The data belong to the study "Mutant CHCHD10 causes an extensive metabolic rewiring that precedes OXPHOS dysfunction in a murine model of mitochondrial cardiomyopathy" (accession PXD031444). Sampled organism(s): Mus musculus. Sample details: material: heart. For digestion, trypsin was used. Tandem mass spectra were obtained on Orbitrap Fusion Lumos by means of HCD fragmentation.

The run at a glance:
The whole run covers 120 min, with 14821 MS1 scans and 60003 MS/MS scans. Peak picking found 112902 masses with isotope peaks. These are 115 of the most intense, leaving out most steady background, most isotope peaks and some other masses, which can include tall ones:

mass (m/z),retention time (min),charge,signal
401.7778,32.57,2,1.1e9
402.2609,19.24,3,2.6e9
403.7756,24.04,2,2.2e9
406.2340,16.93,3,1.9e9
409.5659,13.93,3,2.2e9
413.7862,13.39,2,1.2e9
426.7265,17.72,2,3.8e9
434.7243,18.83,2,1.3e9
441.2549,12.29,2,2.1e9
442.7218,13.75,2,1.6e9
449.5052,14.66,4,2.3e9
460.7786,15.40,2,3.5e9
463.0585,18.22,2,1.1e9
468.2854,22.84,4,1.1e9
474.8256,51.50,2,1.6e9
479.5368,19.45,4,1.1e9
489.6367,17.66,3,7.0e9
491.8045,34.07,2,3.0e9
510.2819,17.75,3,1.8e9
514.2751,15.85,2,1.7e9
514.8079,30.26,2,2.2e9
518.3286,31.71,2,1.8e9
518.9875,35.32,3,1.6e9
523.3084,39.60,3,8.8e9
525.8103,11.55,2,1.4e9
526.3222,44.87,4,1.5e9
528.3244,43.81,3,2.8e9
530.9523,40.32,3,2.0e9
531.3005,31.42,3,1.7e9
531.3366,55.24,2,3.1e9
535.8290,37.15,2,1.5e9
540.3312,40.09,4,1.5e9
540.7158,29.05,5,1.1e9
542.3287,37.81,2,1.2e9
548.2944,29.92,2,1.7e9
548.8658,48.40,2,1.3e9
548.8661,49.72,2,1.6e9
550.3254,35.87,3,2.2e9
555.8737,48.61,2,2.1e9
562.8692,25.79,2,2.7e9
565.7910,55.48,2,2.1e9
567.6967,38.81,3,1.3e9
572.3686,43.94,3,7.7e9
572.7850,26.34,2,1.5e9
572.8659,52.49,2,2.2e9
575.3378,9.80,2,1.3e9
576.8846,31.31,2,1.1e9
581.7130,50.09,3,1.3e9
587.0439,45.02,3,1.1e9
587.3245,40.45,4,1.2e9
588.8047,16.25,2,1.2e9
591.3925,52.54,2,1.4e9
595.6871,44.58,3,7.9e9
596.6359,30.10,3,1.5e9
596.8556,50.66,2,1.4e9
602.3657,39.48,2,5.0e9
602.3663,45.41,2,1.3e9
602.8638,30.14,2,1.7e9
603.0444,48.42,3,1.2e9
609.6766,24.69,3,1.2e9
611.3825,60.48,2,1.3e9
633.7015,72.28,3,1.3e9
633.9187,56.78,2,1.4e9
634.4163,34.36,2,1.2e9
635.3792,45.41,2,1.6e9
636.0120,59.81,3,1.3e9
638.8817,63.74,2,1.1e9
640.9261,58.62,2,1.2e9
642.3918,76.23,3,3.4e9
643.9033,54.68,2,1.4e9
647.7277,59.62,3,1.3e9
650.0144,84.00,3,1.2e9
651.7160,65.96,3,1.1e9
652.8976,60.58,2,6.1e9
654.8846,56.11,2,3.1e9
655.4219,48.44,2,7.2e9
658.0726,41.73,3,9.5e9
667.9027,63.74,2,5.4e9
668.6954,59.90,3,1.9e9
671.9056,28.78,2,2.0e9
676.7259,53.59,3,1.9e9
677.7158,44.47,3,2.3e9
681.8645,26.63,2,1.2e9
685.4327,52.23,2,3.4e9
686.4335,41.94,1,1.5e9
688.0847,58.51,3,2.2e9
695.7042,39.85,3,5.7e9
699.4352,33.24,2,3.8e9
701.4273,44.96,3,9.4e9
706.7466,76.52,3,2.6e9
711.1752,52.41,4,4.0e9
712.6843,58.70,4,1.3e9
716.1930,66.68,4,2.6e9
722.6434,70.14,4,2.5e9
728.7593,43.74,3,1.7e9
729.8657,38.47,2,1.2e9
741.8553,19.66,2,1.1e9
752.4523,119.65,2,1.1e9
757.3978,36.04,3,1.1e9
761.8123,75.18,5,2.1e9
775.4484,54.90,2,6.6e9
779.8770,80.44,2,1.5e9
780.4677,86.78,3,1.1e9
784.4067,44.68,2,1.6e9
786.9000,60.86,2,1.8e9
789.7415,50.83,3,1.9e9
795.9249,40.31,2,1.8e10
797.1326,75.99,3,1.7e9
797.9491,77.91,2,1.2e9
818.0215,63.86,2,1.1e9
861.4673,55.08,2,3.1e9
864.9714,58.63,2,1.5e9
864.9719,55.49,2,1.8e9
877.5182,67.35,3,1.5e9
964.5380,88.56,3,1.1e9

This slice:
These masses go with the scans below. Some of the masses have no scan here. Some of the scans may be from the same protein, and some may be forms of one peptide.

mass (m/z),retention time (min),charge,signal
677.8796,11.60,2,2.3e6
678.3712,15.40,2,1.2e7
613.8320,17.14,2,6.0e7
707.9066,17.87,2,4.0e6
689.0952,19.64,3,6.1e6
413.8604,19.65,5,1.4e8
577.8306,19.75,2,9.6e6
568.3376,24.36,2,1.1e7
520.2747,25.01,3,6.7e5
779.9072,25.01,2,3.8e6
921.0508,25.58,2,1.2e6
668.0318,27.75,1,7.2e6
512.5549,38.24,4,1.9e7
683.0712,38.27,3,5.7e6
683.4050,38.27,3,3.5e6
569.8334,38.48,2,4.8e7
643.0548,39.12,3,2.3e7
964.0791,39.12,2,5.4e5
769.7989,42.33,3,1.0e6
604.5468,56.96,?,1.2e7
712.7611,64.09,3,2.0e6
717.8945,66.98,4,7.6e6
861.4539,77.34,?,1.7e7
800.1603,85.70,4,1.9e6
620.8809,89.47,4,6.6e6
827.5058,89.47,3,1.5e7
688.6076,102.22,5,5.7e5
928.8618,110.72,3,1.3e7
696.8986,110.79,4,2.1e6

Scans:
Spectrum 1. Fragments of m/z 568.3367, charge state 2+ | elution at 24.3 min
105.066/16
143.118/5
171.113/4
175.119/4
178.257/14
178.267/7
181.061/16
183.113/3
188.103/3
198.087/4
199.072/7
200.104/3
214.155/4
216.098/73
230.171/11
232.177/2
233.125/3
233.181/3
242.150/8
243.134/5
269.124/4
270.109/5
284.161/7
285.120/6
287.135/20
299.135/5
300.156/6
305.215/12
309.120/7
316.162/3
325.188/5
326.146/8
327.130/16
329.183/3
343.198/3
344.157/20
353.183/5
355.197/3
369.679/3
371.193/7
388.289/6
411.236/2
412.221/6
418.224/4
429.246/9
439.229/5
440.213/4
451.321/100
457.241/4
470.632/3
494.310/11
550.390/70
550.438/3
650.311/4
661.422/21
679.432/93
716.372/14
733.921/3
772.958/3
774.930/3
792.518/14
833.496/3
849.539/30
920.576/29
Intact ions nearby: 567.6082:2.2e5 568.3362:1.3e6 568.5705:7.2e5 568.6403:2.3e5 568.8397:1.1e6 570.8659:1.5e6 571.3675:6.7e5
Interpretation: SQAGIEVK(tmtpro)
Certainty: 0.99
Identified fragments:
451.32 y1
679.43 y3
216.10 b2
550.39 y2
849.54 y5
920.58 y6
661.42 y3-18
287.14 b3
344.16 b4
327.13 b4-17
792.52 y4
305.22 cleaved tag
429.25 a5
326.15 b4-18
242.15 internal AGI
371.19 internal AGIE
199.07 b2-17
300.16 internal GIE
143.12 internal GI-28
439.23 b5-18
243.13 internal IE
270.11 b3-17
457.24 b5
440.21 b5-17
198.09 b2-18
269.12 b3-18
171.11 internal GI
188.10 a2
316.16 a4
200.10 internal QA

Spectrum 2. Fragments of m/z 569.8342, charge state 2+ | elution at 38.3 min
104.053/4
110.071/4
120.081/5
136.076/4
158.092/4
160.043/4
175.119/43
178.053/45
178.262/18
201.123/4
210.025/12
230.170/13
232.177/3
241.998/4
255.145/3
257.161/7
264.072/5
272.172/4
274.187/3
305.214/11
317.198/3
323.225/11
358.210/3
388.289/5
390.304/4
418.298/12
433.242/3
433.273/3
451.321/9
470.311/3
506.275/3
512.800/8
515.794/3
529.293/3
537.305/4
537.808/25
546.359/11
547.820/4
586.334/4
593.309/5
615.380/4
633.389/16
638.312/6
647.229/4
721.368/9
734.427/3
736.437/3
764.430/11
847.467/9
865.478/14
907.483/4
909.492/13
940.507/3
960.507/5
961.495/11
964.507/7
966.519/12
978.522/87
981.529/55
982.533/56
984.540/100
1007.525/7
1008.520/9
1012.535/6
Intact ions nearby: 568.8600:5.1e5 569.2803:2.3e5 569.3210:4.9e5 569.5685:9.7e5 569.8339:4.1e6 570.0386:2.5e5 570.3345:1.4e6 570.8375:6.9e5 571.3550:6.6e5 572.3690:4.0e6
Interpretation: (tmtpro)-LQSMTVR
Certainty: 0.99
Identified fragments:
175.12 y1
633.39 b3
865.48 b5
418.30 b1
546.36 b2
305.21 cleaved tag
764.43 b4
847.47 b5-18
721.37 y6
257.16 y2-17
593.31 y5
158.09 y1-17
390.30 a1
615.38 b3-18
104.05 imm(M)
736.44 a4
274.19 y2
358.21 y3-17
506.28 y4

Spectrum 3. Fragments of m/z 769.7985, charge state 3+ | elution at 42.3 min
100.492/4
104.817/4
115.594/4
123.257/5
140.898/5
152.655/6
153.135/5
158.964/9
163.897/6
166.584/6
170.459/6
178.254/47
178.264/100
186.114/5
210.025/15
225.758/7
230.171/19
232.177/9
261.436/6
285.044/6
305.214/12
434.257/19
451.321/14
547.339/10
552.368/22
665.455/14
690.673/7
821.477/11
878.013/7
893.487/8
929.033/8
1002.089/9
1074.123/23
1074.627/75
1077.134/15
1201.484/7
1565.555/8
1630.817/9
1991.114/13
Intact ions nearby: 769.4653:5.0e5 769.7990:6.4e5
Interpretation: (tmtpro)-ELSATSSTQK(tmtpro)ITK(tmtpro) at M+1
Certainty: 0.99
Identified fragments:
552.37 y2
434.26 b1
665.46 y3
451.32 y1
305.21 cleaved tag
821.48 b10^2
547.34 b2
893.49 b6
878.01 b11^2

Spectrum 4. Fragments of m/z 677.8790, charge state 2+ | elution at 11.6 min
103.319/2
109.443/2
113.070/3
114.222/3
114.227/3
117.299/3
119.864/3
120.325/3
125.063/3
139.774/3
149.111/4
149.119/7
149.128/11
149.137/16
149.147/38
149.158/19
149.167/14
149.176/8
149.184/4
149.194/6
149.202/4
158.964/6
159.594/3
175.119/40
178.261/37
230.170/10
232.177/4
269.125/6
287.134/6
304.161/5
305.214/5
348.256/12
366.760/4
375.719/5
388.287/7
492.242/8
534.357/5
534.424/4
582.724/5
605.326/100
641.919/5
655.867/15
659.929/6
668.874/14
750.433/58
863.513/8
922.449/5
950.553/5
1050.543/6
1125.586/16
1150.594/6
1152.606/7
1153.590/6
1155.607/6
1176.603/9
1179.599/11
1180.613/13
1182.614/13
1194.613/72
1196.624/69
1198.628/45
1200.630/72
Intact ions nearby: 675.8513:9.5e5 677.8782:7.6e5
Interpretation: K(tmtpro)TTDISTER
Certainty: 0.75
Alternative assignments: (tmtpro)-KTTDISTER (prob. 0.10)
The peaks do not settle the modification site.
Identified fragments (best match):
605.33 y5
750.43 b4
175.12 y1
668.87 precursor-18^2
863.51 b5
492.24 y4
287.13 y2-17
375.72 b4^2
922.45 y8
534.36 b2
950.55 b6
304.16 y2
305.21 cleaved tag

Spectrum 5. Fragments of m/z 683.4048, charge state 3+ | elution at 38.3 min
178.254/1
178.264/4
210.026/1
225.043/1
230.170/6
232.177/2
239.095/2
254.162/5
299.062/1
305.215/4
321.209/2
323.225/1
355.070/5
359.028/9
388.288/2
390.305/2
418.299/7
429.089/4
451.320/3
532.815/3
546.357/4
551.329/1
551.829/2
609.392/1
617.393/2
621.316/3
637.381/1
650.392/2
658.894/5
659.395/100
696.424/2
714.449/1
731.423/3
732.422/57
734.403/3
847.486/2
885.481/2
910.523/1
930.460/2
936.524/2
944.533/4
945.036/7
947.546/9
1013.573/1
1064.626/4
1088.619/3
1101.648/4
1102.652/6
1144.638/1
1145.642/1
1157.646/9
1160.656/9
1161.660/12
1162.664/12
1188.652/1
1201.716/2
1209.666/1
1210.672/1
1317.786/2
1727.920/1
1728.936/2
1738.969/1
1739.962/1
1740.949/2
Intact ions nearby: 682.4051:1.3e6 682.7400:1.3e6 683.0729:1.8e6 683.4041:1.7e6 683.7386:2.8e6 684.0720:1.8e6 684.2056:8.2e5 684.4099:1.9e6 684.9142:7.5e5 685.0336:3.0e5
Interpretation: (tmtpro)-NSDIIVPHK(tmtpro)YPR at M+1
Certainty: 0.40
Identified fragments:
1162.66 b8-18
1102.65 y6 iso1
254.16 y2-18
1101.65 y6
305.22 cleaved tag
621.32 b3
734.40 b4
551.83 y6^2 iso1
847.49 b5
551.33 y6^2

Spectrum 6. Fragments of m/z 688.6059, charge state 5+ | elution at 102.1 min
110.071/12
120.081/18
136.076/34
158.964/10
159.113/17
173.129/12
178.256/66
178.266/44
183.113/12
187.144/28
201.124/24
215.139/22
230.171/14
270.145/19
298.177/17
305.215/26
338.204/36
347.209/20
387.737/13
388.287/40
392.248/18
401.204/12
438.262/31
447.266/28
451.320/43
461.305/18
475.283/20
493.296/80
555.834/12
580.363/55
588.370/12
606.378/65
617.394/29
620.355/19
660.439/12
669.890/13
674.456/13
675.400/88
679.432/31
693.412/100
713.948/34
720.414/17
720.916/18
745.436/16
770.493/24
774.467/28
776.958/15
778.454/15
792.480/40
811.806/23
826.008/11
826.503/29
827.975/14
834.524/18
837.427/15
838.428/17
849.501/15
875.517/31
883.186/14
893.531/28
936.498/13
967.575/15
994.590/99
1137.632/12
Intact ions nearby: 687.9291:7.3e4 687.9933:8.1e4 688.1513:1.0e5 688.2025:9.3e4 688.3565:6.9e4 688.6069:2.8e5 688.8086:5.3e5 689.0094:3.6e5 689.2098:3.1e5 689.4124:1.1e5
Interpretation: (tmtpro)-STISVTLTVEAVEHQIK(tmtpro)PAFVEK(tmtpro)
Certainty: 0.99
Identified fragments:
693.41 b4
994.59 y6
675.40 b4-18
493.30 b2
606.38 b3
580.36 y2
451.32 y1
792.48 b5
713.95 y7^2
679.43 y3
875.52 b6-18
826.50 y4
187.14 internal TI-28
893.53 b6
774.47 b5-18
305.22 cleaved tag
201.12 internal IS
770.49 y8^2
811.81 y16^3
215.14 internal TI
475.28 b2-18
392.25 b1
120.08 imm(F)
834.52 y9^2
849.50 y17^3
967.58 y11^2
883.19 y18^3
674.46 internal QIK(tmtpro)
183.11 internal IS-18
110.07 imm(H)
588.37 b3-18
401.20 internal TVEA
173.13 internal IS-28
826.01 y9-17^2

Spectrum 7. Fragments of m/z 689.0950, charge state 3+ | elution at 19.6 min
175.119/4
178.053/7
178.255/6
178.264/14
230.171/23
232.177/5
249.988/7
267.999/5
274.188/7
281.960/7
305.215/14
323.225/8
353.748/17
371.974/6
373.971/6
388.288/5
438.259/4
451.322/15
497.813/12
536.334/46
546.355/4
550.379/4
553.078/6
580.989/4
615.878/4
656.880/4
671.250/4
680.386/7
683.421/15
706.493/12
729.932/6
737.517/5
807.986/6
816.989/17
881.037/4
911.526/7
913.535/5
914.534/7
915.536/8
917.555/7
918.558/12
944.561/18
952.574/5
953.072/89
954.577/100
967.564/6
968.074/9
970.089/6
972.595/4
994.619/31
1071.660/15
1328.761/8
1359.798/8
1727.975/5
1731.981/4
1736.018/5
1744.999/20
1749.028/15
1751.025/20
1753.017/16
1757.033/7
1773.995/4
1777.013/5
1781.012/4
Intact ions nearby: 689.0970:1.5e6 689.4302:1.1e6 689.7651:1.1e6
Interpretation: (tmtpro)-K(tmtpro)AADVHEVRK(tmtpro)
Certainty: 0.99
Identified fragments:
954.58 y5-18
536.33 y6^2
994.62 b4
353.75 y3^2
451.32 y1
1071.66 y6
683.42 precursor-17^3
305.22 cleaved tag
706.49 y3
497.81 b4^2
1328.76 y9
1359.80 b7
807.99 b9^2
729.93 b8^2
737.52 b1
972.60 y5
615.88 b6^2

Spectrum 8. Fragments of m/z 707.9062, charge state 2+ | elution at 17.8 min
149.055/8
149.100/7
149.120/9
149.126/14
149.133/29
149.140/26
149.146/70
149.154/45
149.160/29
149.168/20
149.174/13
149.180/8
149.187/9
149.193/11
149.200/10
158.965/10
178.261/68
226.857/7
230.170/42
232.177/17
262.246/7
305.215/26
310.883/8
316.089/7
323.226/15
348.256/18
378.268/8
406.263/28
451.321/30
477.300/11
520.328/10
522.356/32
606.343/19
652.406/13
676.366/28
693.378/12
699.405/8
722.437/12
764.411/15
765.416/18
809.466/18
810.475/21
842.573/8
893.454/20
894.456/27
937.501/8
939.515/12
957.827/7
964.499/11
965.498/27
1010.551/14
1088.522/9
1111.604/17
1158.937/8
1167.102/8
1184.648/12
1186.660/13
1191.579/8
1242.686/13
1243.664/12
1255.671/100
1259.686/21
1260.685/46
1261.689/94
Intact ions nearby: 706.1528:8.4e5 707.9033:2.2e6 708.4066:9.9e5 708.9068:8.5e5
Interpretation: (tmtpro)-TAESAEAK(tmtpro)
Certainty: 0.99
Identified fragments:
522.36 y2
451.32 y1
406.26 b1
305.22 cleaved tag
893.45 b6
606.34 b3
809.47 y5
764.41 b5
722.44 y4
693.38 b4
477.30 b2
964.50 b7
378.27 a1

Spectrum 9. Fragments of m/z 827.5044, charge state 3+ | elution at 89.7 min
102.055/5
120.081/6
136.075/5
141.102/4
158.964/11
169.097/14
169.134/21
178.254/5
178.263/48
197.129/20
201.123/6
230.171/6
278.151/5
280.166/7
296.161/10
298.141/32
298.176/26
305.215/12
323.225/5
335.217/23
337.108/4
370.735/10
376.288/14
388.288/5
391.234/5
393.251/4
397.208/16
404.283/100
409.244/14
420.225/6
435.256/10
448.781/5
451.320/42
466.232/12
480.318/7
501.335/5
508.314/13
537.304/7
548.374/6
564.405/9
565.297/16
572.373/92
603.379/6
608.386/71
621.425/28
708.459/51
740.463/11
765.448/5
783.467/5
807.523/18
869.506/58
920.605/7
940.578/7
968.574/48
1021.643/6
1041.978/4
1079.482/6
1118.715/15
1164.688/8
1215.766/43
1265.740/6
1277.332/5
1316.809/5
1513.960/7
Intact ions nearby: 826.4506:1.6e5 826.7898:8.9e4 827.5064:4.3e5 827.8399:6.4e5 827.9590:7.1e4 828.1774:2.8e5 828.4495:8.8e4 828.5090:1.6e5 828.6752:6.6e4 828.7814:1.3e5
Interpretation: (tmtpro)-VPAPAEVPVTPPTLVSGLK(tmtpro)
Certainty: 0.99
Identified fragments:
404.28 b1
572.37 b3
608.39 y9^2
869.51 b6
708.46 y4
968.57 b7
1215.77 y9
451.32 y1
298.14 internal PAE
621.43 y3
298.18 internal PVT
169.13 internal VP-28
197.13 internal VP
807.52 y5
565.30 internal PAPAEV
397.21 internal PAEV
1118.72 y8
376.29 a1
169.10 internal PA
409.24 internal PPTL
508.31 internal PPTLV
466.23 internal PAPAE
305.22 cleaved tag
740.46 b5
296.16 internal TPP
564.41 y2
1164.69 b9
940.58 a7
280.17 internal PVT-18
920.61 y6
1265.74 b10
201.12 internal VT
278.15 internal TPP-18
501.34 b2
102.06 imm(E)
1316.81 y10
141.10 internal PA-28

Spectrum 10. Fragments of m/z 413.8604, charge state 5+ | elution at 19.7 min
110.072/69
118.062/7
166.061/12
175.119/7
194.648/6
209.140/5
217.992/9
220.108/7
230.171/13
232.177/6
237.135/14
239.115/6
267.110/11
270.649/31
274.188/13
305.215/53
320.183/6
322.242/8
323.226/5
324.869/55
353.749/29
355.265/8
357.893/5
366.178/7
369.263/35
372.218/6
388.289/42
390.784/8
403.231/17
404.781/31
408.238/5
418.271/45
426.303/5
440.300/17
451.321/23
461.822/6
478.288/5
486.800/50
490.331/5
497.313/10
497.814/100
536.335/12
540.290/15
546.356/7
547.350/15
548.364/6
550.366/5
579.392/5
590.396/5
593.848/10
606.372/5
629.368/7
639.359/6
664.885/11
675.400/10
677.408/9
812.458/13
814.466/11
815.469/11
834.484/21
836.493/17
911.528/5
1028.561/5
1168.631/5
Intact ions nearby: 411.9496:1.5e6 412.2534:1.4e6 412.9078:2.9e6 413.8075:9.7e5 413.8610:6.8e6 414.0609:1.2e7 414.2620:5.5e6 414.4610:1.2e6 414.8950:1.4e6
The same neutral mass as scan 7, at another charge and at about the same time. The peaks in common include scan 7's b4^2, y1, y3^2 and y6^2.
Interpretation: (tmtpro)-K(tmtpro)AADVHEVRK(tmtpro)
Certainty: 0.99
Identified fragments:
497.81 b4^2
110.07 imm(H)
324.87 y5^3
305.22 cleaved tag
486.80 y5^2
418.27 y4^2
369.26 b1^2
404.78 b2^2
353.75 y3^2
451.32 y1
440.30 b3^2
547.35 b5^2
237.14 internal VH
536.34 y6^2
664.89 y9^2
267.11 internal HE
593.85 y7^2
629.37 y8^2
366.18 internal VHE
239.12 internal HE-28
357.89 y6^3
478.29 y5-17^2
590.40 y2-17
209.14 internal VH-28

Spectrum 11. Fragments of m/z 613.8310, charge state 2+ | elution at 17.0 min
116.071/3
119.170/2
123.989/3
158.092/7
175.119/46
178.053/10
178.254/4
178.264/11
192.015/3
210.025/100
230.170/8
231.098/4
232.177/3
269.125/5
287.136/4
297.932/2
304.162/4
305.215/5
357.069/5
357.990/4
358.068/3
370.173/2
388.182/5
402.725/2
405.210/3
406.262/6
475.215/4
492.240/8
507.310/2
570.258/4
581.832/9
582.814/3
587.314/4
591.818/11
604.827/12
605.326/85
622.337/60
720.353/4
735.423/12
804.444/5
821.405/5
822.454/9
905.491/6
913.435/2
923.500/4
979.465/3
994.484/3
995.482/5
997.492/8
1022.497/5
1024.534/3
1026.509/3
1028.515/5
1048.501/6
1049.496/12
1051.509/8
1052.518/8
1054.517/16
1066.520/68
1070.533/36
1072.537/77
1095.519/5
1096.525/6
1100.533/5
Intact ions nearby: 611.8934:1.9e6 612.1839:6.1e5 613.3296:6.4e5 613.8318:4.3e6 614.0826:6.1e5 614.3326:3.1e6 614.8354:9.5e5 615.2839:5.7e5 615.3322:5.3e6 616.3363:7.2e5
Interpretation: (tmtpro)-TTDISTER
Certainty: 0.99
Identified fragments:
605.33 y5
622.34 b3
175.12 y1
735.42 b4
604.83 precursor-18^2
822.45 b5
492.24 y4
158.09 y1-17
905.49 b6-18
406.26 b1
821.41 y7
388.18 y3-17
804.44 b5-18
305.22 cleaved tag
287.14 y2-17
475.22 y4-17
923.50 b6
587.31 y5-18
304.16 y2
720.35 y6
405.21 y3
507.31 b2

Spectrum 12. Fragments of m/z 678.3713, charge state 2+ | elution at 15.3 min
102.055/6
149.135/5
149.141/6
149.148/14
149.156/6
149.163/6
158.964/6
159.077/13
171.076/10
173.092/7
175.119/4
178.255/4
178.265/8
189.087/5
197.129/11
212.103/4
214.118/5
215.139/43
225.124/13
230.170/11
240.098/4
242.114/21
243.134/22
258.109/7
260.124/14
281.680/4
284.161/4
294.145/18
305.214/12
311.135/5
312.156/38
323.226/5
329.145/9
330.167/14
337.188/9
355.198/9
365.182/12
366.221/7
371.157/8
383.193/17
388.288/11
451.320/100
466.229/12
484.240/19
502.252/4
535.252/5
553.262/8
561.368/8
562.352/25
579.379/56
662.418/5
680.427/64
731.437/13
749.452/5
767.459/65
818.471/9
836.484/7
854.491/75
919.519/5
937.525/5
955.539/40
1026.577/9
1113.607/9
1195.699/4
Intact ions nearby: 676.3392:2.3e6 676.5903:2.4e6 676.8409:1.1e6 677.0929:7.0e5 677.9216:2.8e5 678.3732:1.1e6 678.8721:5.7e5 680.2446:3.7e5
Interpretation: ELSATSSTQK(tmtpro)
Certainty: 0.99
Identified fragments:
451.32 y1
854.49 y5
767.46 y4
680.43 y3
579.38 y2
215.14 a2
955.54 y6
312.16 b3-18
562.35 y2-17
243.13 b2
242.11 internal SAT-18
484.24 b5-18
383.19 b4-18
330.17 b3
260.12 internal SAT
159.08 internal SA
225.12 b2-18
305.21 cleaved tag
171.08 internal TS-18
1113.61 y8
1026.58 y7
561.37 y2-18
173.09 internal AT
836.48 y5-18
102.06 a1
749.45 y4-18
189.09 internal TS
662.42 y3-18
937.53 y6-18
502.25 b5

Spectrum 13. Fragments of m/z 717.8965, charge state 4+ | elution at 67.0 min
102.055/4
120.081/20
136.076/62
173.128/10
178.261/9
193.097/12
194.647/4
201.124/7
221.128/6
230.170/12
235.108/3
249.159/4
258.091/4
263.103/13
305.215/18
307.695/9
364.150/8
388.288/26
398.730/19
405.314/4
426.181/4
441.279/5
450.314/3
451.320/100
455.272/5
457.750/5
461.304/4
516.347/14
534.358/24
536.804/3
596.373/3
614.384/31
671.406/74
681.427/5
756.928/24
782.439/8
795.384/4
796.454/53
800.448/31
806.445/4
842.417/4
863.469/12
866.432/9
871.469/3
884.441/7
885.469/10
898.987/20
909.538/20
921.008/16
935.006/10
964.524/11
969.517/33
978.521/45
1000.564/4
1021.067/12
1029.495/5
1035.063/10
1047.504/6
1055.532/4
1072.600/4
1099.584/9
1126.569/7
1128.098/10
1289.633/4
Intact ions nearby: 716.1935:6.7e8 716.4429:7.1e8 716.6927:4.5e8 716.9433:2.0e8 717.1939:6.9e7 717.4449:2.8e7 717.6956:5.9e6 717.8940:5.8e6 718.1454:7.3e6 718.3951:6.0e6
Interpretation: unidentified

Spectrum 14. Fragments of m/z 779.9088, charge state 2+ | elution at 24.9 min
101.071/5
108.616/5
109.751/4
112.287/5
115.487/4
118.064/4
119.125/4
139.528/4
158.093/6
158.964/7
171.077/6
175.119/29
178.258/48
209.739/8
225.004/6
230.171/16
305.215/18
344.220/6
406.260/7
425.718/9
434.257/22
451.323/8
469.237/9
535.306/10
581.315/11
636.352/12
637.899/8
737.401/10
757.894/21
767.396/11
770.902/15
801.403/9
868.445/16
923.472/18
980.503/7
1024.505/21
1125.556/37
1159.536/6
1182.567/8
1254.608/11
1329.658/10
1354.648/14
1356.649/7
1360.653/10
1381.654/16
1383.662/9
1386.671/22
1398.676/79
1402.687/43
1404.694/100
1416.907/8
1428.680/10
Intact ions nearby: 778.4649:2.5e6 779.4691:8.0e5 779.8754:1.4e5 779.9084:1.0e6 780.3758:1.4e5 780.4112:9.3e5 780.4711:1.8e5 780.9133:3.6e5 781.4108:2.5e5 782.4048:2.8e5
Interpretation: (tmtpro)-ETTMTSSTQIR
Certainty: 0.99
Identified fragments:
1125.56 y10
175.12 y1
434.26 b1
1024.51 y9
923.47 y8
305.22 cleaved tag
868.45 b5
770.90 precursor-18^2
636.35 b3
767.40 b4
535.31 b2
406.26 a1
158.09 y1-17
101.07 imm(Q)

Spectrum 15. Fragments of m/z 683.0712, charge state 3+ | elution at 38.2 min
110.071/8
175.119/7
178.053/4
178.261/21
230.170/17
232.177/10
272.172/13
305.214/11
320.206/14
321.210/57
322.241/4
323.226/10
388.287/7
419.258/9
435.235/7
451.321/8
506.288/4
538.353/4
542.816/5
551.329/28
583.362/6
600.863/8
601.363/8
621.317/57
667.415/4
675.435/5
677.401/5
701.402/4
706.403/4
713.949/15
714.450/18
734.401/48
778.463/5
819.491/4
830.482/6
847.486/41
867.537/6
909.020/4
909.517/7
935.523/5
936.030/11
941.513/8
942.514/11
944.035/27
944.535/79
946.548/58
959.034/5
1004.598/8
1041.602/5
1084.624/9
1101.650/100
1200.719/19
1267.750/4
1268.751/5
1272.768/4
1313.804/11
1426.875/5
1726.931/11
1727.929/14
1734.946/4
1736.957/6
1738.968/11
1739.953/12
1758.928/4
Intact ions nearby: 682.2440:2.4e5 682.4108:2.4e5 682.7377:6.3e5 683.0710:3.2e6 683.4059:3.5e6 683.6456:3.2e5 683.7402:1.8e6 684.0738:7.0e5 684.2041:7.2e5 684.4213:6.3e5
Interpretation: (tmtpro)-NSDIIVPHK(tmtpro)YPR
Certainty: 0.99
Identified fragments:
1101.65 y6
946.55 b6
621.32 b3
734.40 b4
847.49 b5
551.33 y6^2
1200.72 y7
714.45 y9^2 iso1
713.95 y9^2
272.17 y2
305.21 cleaved tag
1313.80 y8
1084.62 y6-17
419.26 b1
110.07 imm(H)
1004.60 y5
601.36 y7^2 iso1
600.86 y7^2
175.12 y1
435.24 y3
867.54 y4
830.48 internal PHK(tmtpro)Y
677.40 precursor-17^3
542.82 y6-17^2
1426.88 y9
706.40 a4
819.49 a5
506.29 b2

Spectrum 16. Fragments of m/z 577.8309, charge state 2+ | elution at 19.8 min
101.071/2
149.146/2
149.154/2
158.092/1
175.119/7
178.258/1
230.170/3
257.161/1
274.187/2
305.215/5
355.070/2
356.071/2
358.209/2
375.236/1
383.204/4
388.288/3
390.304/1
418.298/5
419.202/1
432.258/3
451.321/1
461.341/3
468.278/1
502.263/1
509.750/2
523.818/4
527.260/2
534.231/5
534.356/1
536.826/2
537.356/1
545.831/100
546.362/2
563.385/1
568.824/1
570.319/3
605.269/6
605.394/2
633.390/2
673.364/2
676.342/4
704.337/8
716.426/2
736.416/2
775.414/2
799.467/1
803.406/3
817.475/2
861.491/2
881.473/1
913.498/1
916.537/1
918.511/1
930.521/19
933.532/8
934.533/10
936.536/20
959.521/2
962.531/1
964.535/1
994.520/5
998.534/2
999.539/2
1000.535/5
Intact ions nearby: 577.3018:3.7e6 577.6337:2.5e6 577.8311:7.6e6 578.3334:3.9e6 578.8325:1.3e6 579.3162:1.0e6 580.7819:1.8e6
Relative to scan 2, the neutral mass is about 15.99 Da heavier. The peaks in common include that scan's b1, b2, b3, y1 and y2. Moved by the same mass: that scan's b5 to 881.47.
Interpretation: (tmtpro)-LQSM(ox)TVR
Certainty: 0.90
Identified fragments:
545.83 precursor-64^2
175.12 y1
305.22 cleaved tag
418.30 b1
633.39 b3
274.19 y2
546.36 b2
605.39 a3
817.48 b5-64
101.07 imm(Q)
673.36 y6-64
358.21 y3-17
716.43 b4-64
390.30 a1
375.24 y3
962.53 b6-18
158.09 y1-17
881.47 b5
568.82 precursor-18^2
257.16 y2-17

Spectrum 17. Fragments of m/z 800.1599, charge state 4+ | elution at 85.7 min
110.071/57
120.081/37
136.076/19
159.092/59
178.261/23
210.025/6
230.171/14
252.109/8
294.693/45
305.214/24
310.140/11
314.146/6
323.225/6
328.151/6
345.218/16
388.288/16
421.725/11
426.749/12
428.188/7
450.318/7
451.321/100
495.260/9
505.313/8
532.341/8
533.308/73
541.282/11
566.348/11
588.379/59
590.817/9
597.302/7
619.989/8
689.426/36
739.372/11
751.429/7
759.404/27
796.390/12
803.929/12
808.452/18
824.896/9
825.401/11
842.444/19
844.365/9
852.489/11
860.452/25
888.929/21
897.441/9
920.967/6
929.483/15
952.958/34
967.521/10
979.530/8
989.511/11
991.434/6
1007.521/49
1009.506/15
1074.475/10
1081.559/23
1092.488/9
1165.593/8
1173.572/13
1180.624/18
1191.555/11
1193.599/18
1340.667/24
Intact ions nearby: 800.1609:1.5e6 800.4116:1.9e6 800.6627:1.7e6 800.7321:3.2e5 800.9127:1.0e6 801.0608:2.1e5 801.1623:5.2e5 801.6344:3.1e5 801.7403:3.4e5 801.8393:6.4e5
Interpretation: (tmtpro)-PMPETFWFHNGQQIVNDYTHK(tmtpro)
Certainty: 0.99
Identified fragments:
451.32 y1
533.31 b2
159.09 imm(W)
588.38 y2
110.07 imm(H)
1007.52 b6
294.69 y2^2
120.08 imm(F)
689.43 y3
952.96 b13^2
759.40 b4
860.45 b5
1340.67 b8
305.21 cleaved tag
1081.56 y6
888.93 b12^2
136.08 imm(Y)
842.44 b5-18
1180.62 y7
1193.60 b7
345.22 y3^2
1009.51 b14^2
929.48 y13^2
1173.57 b17^2
796.39 b10^2
426.75 y4^2
803.93 y11^2
310.14 internal PET-18
852.49 y4
541.28 y6^2
989.51 b6-18
825.40 b11^2 iso1
739.37 b9^2
967.52 y5
824.90 b11^2
590.82 y7^2
979.53 a6
505.31 a2
252.11 internal HN
619.99 y13^3
428.19 internal NGQQ
328.15 internal PET
920.97 y13-17^2
314.15 internal GQQ

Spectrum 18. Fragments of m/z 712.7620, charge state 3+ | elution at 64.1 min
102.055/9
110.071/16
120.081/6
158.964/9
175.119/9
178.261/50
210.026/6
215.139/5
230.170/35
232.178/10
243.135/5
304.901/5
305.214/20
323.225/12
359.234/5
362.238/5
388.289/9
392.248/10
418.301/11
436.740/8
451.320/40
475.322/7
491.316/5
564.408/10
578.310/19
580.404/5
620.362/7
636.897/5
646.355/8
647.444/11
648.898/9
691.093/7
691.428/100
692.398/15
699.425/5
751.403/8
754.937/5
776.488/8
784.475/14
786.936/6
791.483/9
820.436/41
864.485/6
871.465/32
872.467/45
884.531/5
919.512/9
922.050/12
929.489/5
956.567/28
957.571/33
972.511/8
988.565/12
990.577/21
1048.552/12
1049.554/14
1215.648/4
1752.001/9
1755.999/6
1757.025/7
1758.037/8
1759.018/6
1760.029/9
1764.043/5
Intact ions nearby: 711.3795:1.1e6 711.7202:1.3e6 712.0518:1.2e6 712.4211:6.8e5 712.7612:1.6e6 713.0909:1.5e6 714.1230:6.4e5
Interpretation: (tmtpro)-SVEMLK(tmtpro)EM(ox)IK(tmtpro)
Certainty: 0.90
Identified fragments:
691.43 precursor-64^3
451.32 y1
305.21 cleaved tag
647.44 y3-64
564.41 y2
392.25 b1
102.06 imm(E)
648.90 b6^2
776.49 y4-64
751.40 b4
620.36 b3
864.49 b5
786.94 b8^2
491.32 b2
636.90 y5^2

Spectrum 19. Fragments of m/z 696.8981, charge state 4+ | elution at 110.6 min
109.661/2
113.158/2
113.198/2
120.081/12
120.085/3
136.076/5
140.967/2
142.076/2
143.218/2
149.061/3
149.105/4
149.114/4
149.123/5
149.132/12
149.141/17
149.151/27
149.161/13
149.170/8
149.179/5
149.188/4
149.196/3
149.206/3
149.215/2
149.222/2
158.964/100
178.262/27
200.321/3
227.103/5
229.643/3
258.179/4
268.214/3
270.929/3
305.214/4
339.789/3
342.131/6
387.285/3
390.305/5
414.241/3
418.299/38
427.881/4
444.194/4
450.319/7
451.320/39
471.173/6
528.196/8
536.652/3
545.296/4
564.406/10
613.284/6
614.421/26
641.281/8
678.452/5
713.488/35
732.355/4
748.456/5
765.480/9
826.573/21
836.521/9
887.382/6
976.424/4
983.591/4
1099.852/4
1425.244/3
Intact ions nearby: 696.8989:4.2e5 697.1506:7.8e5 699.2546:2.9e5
Interpretation: (tmtpro)-IPVVLPEDEGIYTAFASNIK(tmtpro)
Certainty: 0.99
Identified fragments:
451.32 y1
418.30 b1
713.49 b4
614.42 b3
826.57 b5
120.08 imm(F)
564.41 y2
765.48 y4
836.52 y5
528.20 internal PEDEG
641.28 internal PEDEGI
342.13 internal PED
471.17 internal PEDE
748.46 y4-17
136.08 imm(Y)
678.45 y3
390.31 a1
983.59 y6
305.21 cleaved tag

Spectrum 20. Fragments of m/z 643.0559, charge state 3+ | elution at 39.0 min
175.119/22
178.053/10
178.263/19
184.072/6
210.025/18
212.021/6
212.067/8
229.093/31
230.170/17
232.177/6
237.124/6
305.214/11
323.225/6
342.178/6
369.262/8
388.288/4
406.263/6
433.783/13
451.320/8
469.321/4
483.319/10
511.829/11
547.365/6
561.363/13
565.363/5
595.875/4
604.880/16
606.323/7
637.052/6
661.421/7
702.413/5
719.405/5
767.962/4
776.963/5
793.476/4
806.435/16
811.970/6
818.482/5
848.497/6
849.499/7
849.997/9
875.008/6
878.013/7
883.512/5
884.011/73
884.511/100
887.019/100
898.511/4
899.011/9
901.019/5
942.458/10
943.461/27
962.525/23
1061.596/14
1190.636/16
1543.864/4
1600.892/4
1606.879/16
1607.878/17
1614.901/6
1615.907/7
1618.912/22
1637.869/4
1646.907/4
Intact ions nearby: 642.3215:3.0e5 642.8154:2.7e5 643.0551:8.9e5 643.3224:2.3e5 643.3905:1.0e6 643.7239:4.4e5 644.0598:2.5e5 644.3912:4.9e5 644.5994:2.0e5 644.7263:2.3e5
Interpretation: (tmtpro)-K(tmtpro)EVGVSISGSTVR
Certainty: 0.99
Identified fragments:
962.53 y10
175.12 y1
604.88 b6^2
806.44 y8
1190.64 y12
1061.60 y11
433.78 b2^2
561.36 b5^2
511.83 b4^2
305.21 cleaved tag
483.32 b3^2
369.26 b1^2
606.32 y6
661.42 b7^2
637.05 precursor-18^3
776.96 b10^2
719.41 y7
818.48 b11-18^2
595.88 b6-18^2
767.96 b10-18^2

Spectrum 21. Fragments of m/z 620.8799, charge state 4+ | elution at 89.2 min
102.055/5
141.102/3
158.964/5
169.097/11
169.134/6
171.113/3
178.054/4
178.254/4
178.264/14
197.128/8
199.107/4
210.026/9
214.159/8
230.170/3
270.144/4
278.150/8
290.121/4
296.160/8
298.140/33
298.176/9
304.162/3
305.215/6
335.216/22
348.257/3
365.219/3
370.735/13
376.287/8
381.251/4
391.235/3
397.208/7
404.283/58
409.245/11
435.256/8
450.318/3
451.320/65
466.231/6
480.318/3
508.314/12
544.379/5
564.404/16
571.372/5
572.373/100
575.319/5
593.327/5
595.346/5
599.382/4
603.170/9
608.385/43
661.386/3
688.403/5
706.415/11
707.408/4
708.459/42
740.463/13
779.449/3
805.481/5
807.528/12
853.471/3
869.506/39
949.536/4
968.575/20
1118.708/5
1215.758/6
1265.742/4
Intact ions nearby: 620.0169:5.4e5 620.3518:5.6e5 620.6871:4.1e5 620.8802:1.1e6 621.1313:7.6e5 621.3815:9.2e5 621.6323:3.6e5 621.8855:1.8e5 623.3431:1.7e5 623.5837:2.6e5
The same neutral mass as scan 9, in a different charge state. The peaks in common include that scan's b10, y1, y2, y4, y5, y8, y9 and y9^2.
Interpretation: (tmtpro)-VPAPAEVPVTPPTLVSGLK(tmtpro)
Certainty: 0.99
Identified fragments:
572.37 b3
451.32 y1
404.28 b1
608.39 y9^2
708.46 y4
869.51 b6
298.14 internal PAE
968.58 b7
564.40 y2
740.46 b5
508.31 internal PPTLV
807.53 y5
169.10 internal PA
409.25 internal PPTL
298.18 internal PVT
296.16 internal TPP
197.13 internal VP
376.29 a1
278.15 internal TPP-18
397.21 internal PAEV
169.13 internal VP-28
466.23 internal PAPAE
305.22 cleaved tag
1215.76 y9
593.33 internal PAEVPV
102.06 imm(E)
1118.71 y8
595.35 internal PPTLVS
544.38 a3
599.38 y9-18^2
199.11 internal TP
1265.74 b10
141.10 internal PA-28
171.11 internal GL

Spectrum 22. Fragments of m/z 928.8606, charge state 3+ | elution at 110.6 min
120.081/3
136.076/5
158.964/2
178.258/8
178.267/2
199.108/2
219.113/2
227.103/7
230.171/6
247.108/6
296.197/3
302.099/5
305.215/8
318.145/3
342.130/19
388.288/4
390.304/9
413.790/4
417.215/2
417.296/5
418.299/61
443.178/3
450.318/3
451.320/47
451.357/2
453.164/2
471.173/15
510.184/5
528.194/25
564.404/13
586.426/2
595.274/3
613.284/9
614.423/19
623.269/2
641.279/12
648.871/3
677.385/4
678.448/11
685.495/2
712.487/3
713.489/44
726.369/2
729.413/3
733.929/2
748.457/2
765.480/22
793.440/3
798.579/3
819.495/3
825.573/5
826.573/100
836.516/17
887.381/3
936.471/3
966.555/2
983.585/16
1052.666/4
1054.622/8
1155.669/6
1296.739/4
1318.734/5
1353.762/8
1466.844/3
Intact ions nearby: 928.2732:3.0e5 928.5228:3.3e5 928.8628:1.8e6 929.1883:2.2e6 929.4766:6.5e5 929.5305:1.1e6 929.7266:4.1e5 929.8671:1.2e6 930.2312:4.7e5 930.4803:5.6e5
Same neutral mass as scan 19, at another charge and at about the same time. The peaks in common include scan 19's b4, b5, y1, y2, y3, y4, y5 and y6.
Interpretation: (tmtpro)-IPVVLPEDEGIYTAFASNIK(tmtpro)
Certainty: 0.99
Identified fragments:
826.57 b5
418.30 b1
451.32 y1
713.49 b4
528.19 internal PEDEG
765.48 y4
614.42 b3
342.13 internal PED
836.52 y5
983.59 y6
471.17 internal PEDE
564.40 y2
641.28 internal PEDEGI
678.45 y3
390.30 a1
1353.76 b10
305.22 cleaved tag
1054.62 y7
227.10 internal PE
1155.67 y8
302.10 internal DEG
136.08 imm(Y)
1318.73 y9
1052.67 b7
1296.74 b9
120.08 imm(F)
296.20 internal PVV
1466.84 b11
819.50 y5-17
798.58 a5
586.43 a3
748.46 y4-17
219.11 internal AF
966.56 y6-17
199.11 internal PE-28
685.50 a4

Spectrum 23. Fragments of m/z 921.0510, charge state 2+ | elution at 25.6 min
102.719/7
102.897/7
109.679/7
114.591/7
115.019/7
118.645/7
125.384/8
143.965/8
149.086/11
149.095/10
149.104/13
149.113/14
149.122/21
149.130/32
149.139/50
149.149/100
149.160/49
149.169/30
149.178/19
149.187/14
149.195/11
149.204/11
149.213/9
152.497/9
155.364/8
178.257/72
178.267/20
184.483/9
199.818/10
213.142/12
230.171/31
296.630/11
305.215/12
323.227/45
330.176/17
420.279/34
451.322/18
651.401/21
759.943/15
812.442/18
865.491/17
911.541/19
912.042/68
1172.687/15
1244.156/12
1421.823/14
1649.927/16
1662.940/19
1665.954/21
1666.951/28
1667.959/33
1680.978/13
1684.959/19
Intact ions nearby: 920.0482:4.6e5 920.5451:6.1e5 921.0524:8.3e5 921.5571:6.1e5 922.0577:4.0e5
Interpretation: no reliable match

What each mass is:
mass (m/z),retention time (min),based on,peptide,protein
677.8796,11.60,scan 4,K(tmtpro)TTDISTER (site uncertain),Ttn
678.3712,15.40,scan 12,ELSATSSTQK(tmtpro),Ttn
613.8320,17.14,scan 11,(tmtpro)-TTDISTER,Ttn
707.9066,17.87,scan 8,(tmtpro)-TAESAEAK(tmtpro),a variant or close relative of Ttn
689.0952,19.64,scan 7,(tmtpro)-K(tmtpro)AADVHEVRK(tmtpro),Pkm
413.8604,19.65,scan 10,(tmtpro)-K(tmtpro)AADVHEVRK(tmtpro),Pkm
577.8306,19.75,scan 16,(tmtpro)-LQSM(ox)TVR,Ttn
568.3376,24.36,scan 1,SQAGIEVK(tmtpro),Ttn
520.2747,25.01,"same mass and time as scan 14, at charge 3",(tmtpro)-ETTMTSSTQIR,Ttn
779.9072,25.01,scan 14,(tmtpro)-ETTMTSSTQIR,Ttn
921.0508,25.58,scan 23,unlabelled,-
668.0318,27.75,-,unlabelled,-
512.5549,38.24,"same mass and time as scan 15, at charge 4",(tmtpro)-NSDIIVPHK(tmtpro)YPR,Ttn
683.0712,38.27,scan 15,(tmtpro)-NSDIIVPHK(tmtpro)YPR,Ttn
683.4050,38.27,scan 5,(tmtpro)-NSDIIVPHK(tmtpro)YPR at M+1 (only a guess),"Ttn, if the peptide is right"
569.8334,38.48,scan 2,(tmtpro)-LQSMTVR,Ttn
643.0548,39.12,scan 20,(tmtpro)-K(tmtpro)EVGVSISGSTVR,Ttn
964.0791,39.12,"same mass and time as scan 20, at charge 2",(tmtpro)-K(tmtpro)EVGVSISGSTVR,Ttn
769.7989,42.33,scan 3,(tmtpro)-ELSATSSTQK(tmtpro)ITK(tmtpro) at M+1,Ttn
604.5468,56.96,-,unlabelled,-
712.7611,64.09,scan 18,(tmtpro)-SVEMLK(tmtpro)EM(ox)IK(tmtpro),Pkm
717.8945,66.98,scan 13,unlabelled,-
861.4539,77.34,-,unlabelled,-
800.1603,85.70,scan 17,(tmtpro)-PMPETFWFHNGQQIVNDYTHK(tmtpro),Ttn
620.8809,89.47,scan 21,(tmtpro)-VPAPAEVPVTPPTLVSGLK(tmtpro),Ttn
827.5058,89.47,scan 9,(tmtpro)-VPAPAEVPVTPPTLVSGLK(tmtpro),Ttn
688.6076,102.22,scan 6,(tmtpro)-STISVTLTVEAVEHQIK(tmtpro)PAFVEK(tmtpro),Ttn
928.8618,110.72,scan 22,(tmtpro)-IPVVLPEDEGIYTAFASNIK(tmtpro),Ttn
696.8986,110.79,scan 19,(tmtpro)-IPVVLPEDEGIYTAFASNIK(tmtpro),Ttn

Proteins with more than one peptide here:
- Scans 1, 2, 3, 4, 6, 8, 9, 11, 12, 14, 15, 16, 17, 19, 20, 21 and 22: 14 peptides of Titin (Ttn, A2ASS6) or of its close relatives. Scan 5 may belong here too.
- Scans 7, 10 and 18: 2 peptides of Pyruvate kinase PKM (Pkm, P52480). These scans cover residues 57-66 and 247-256 of its 531 residues.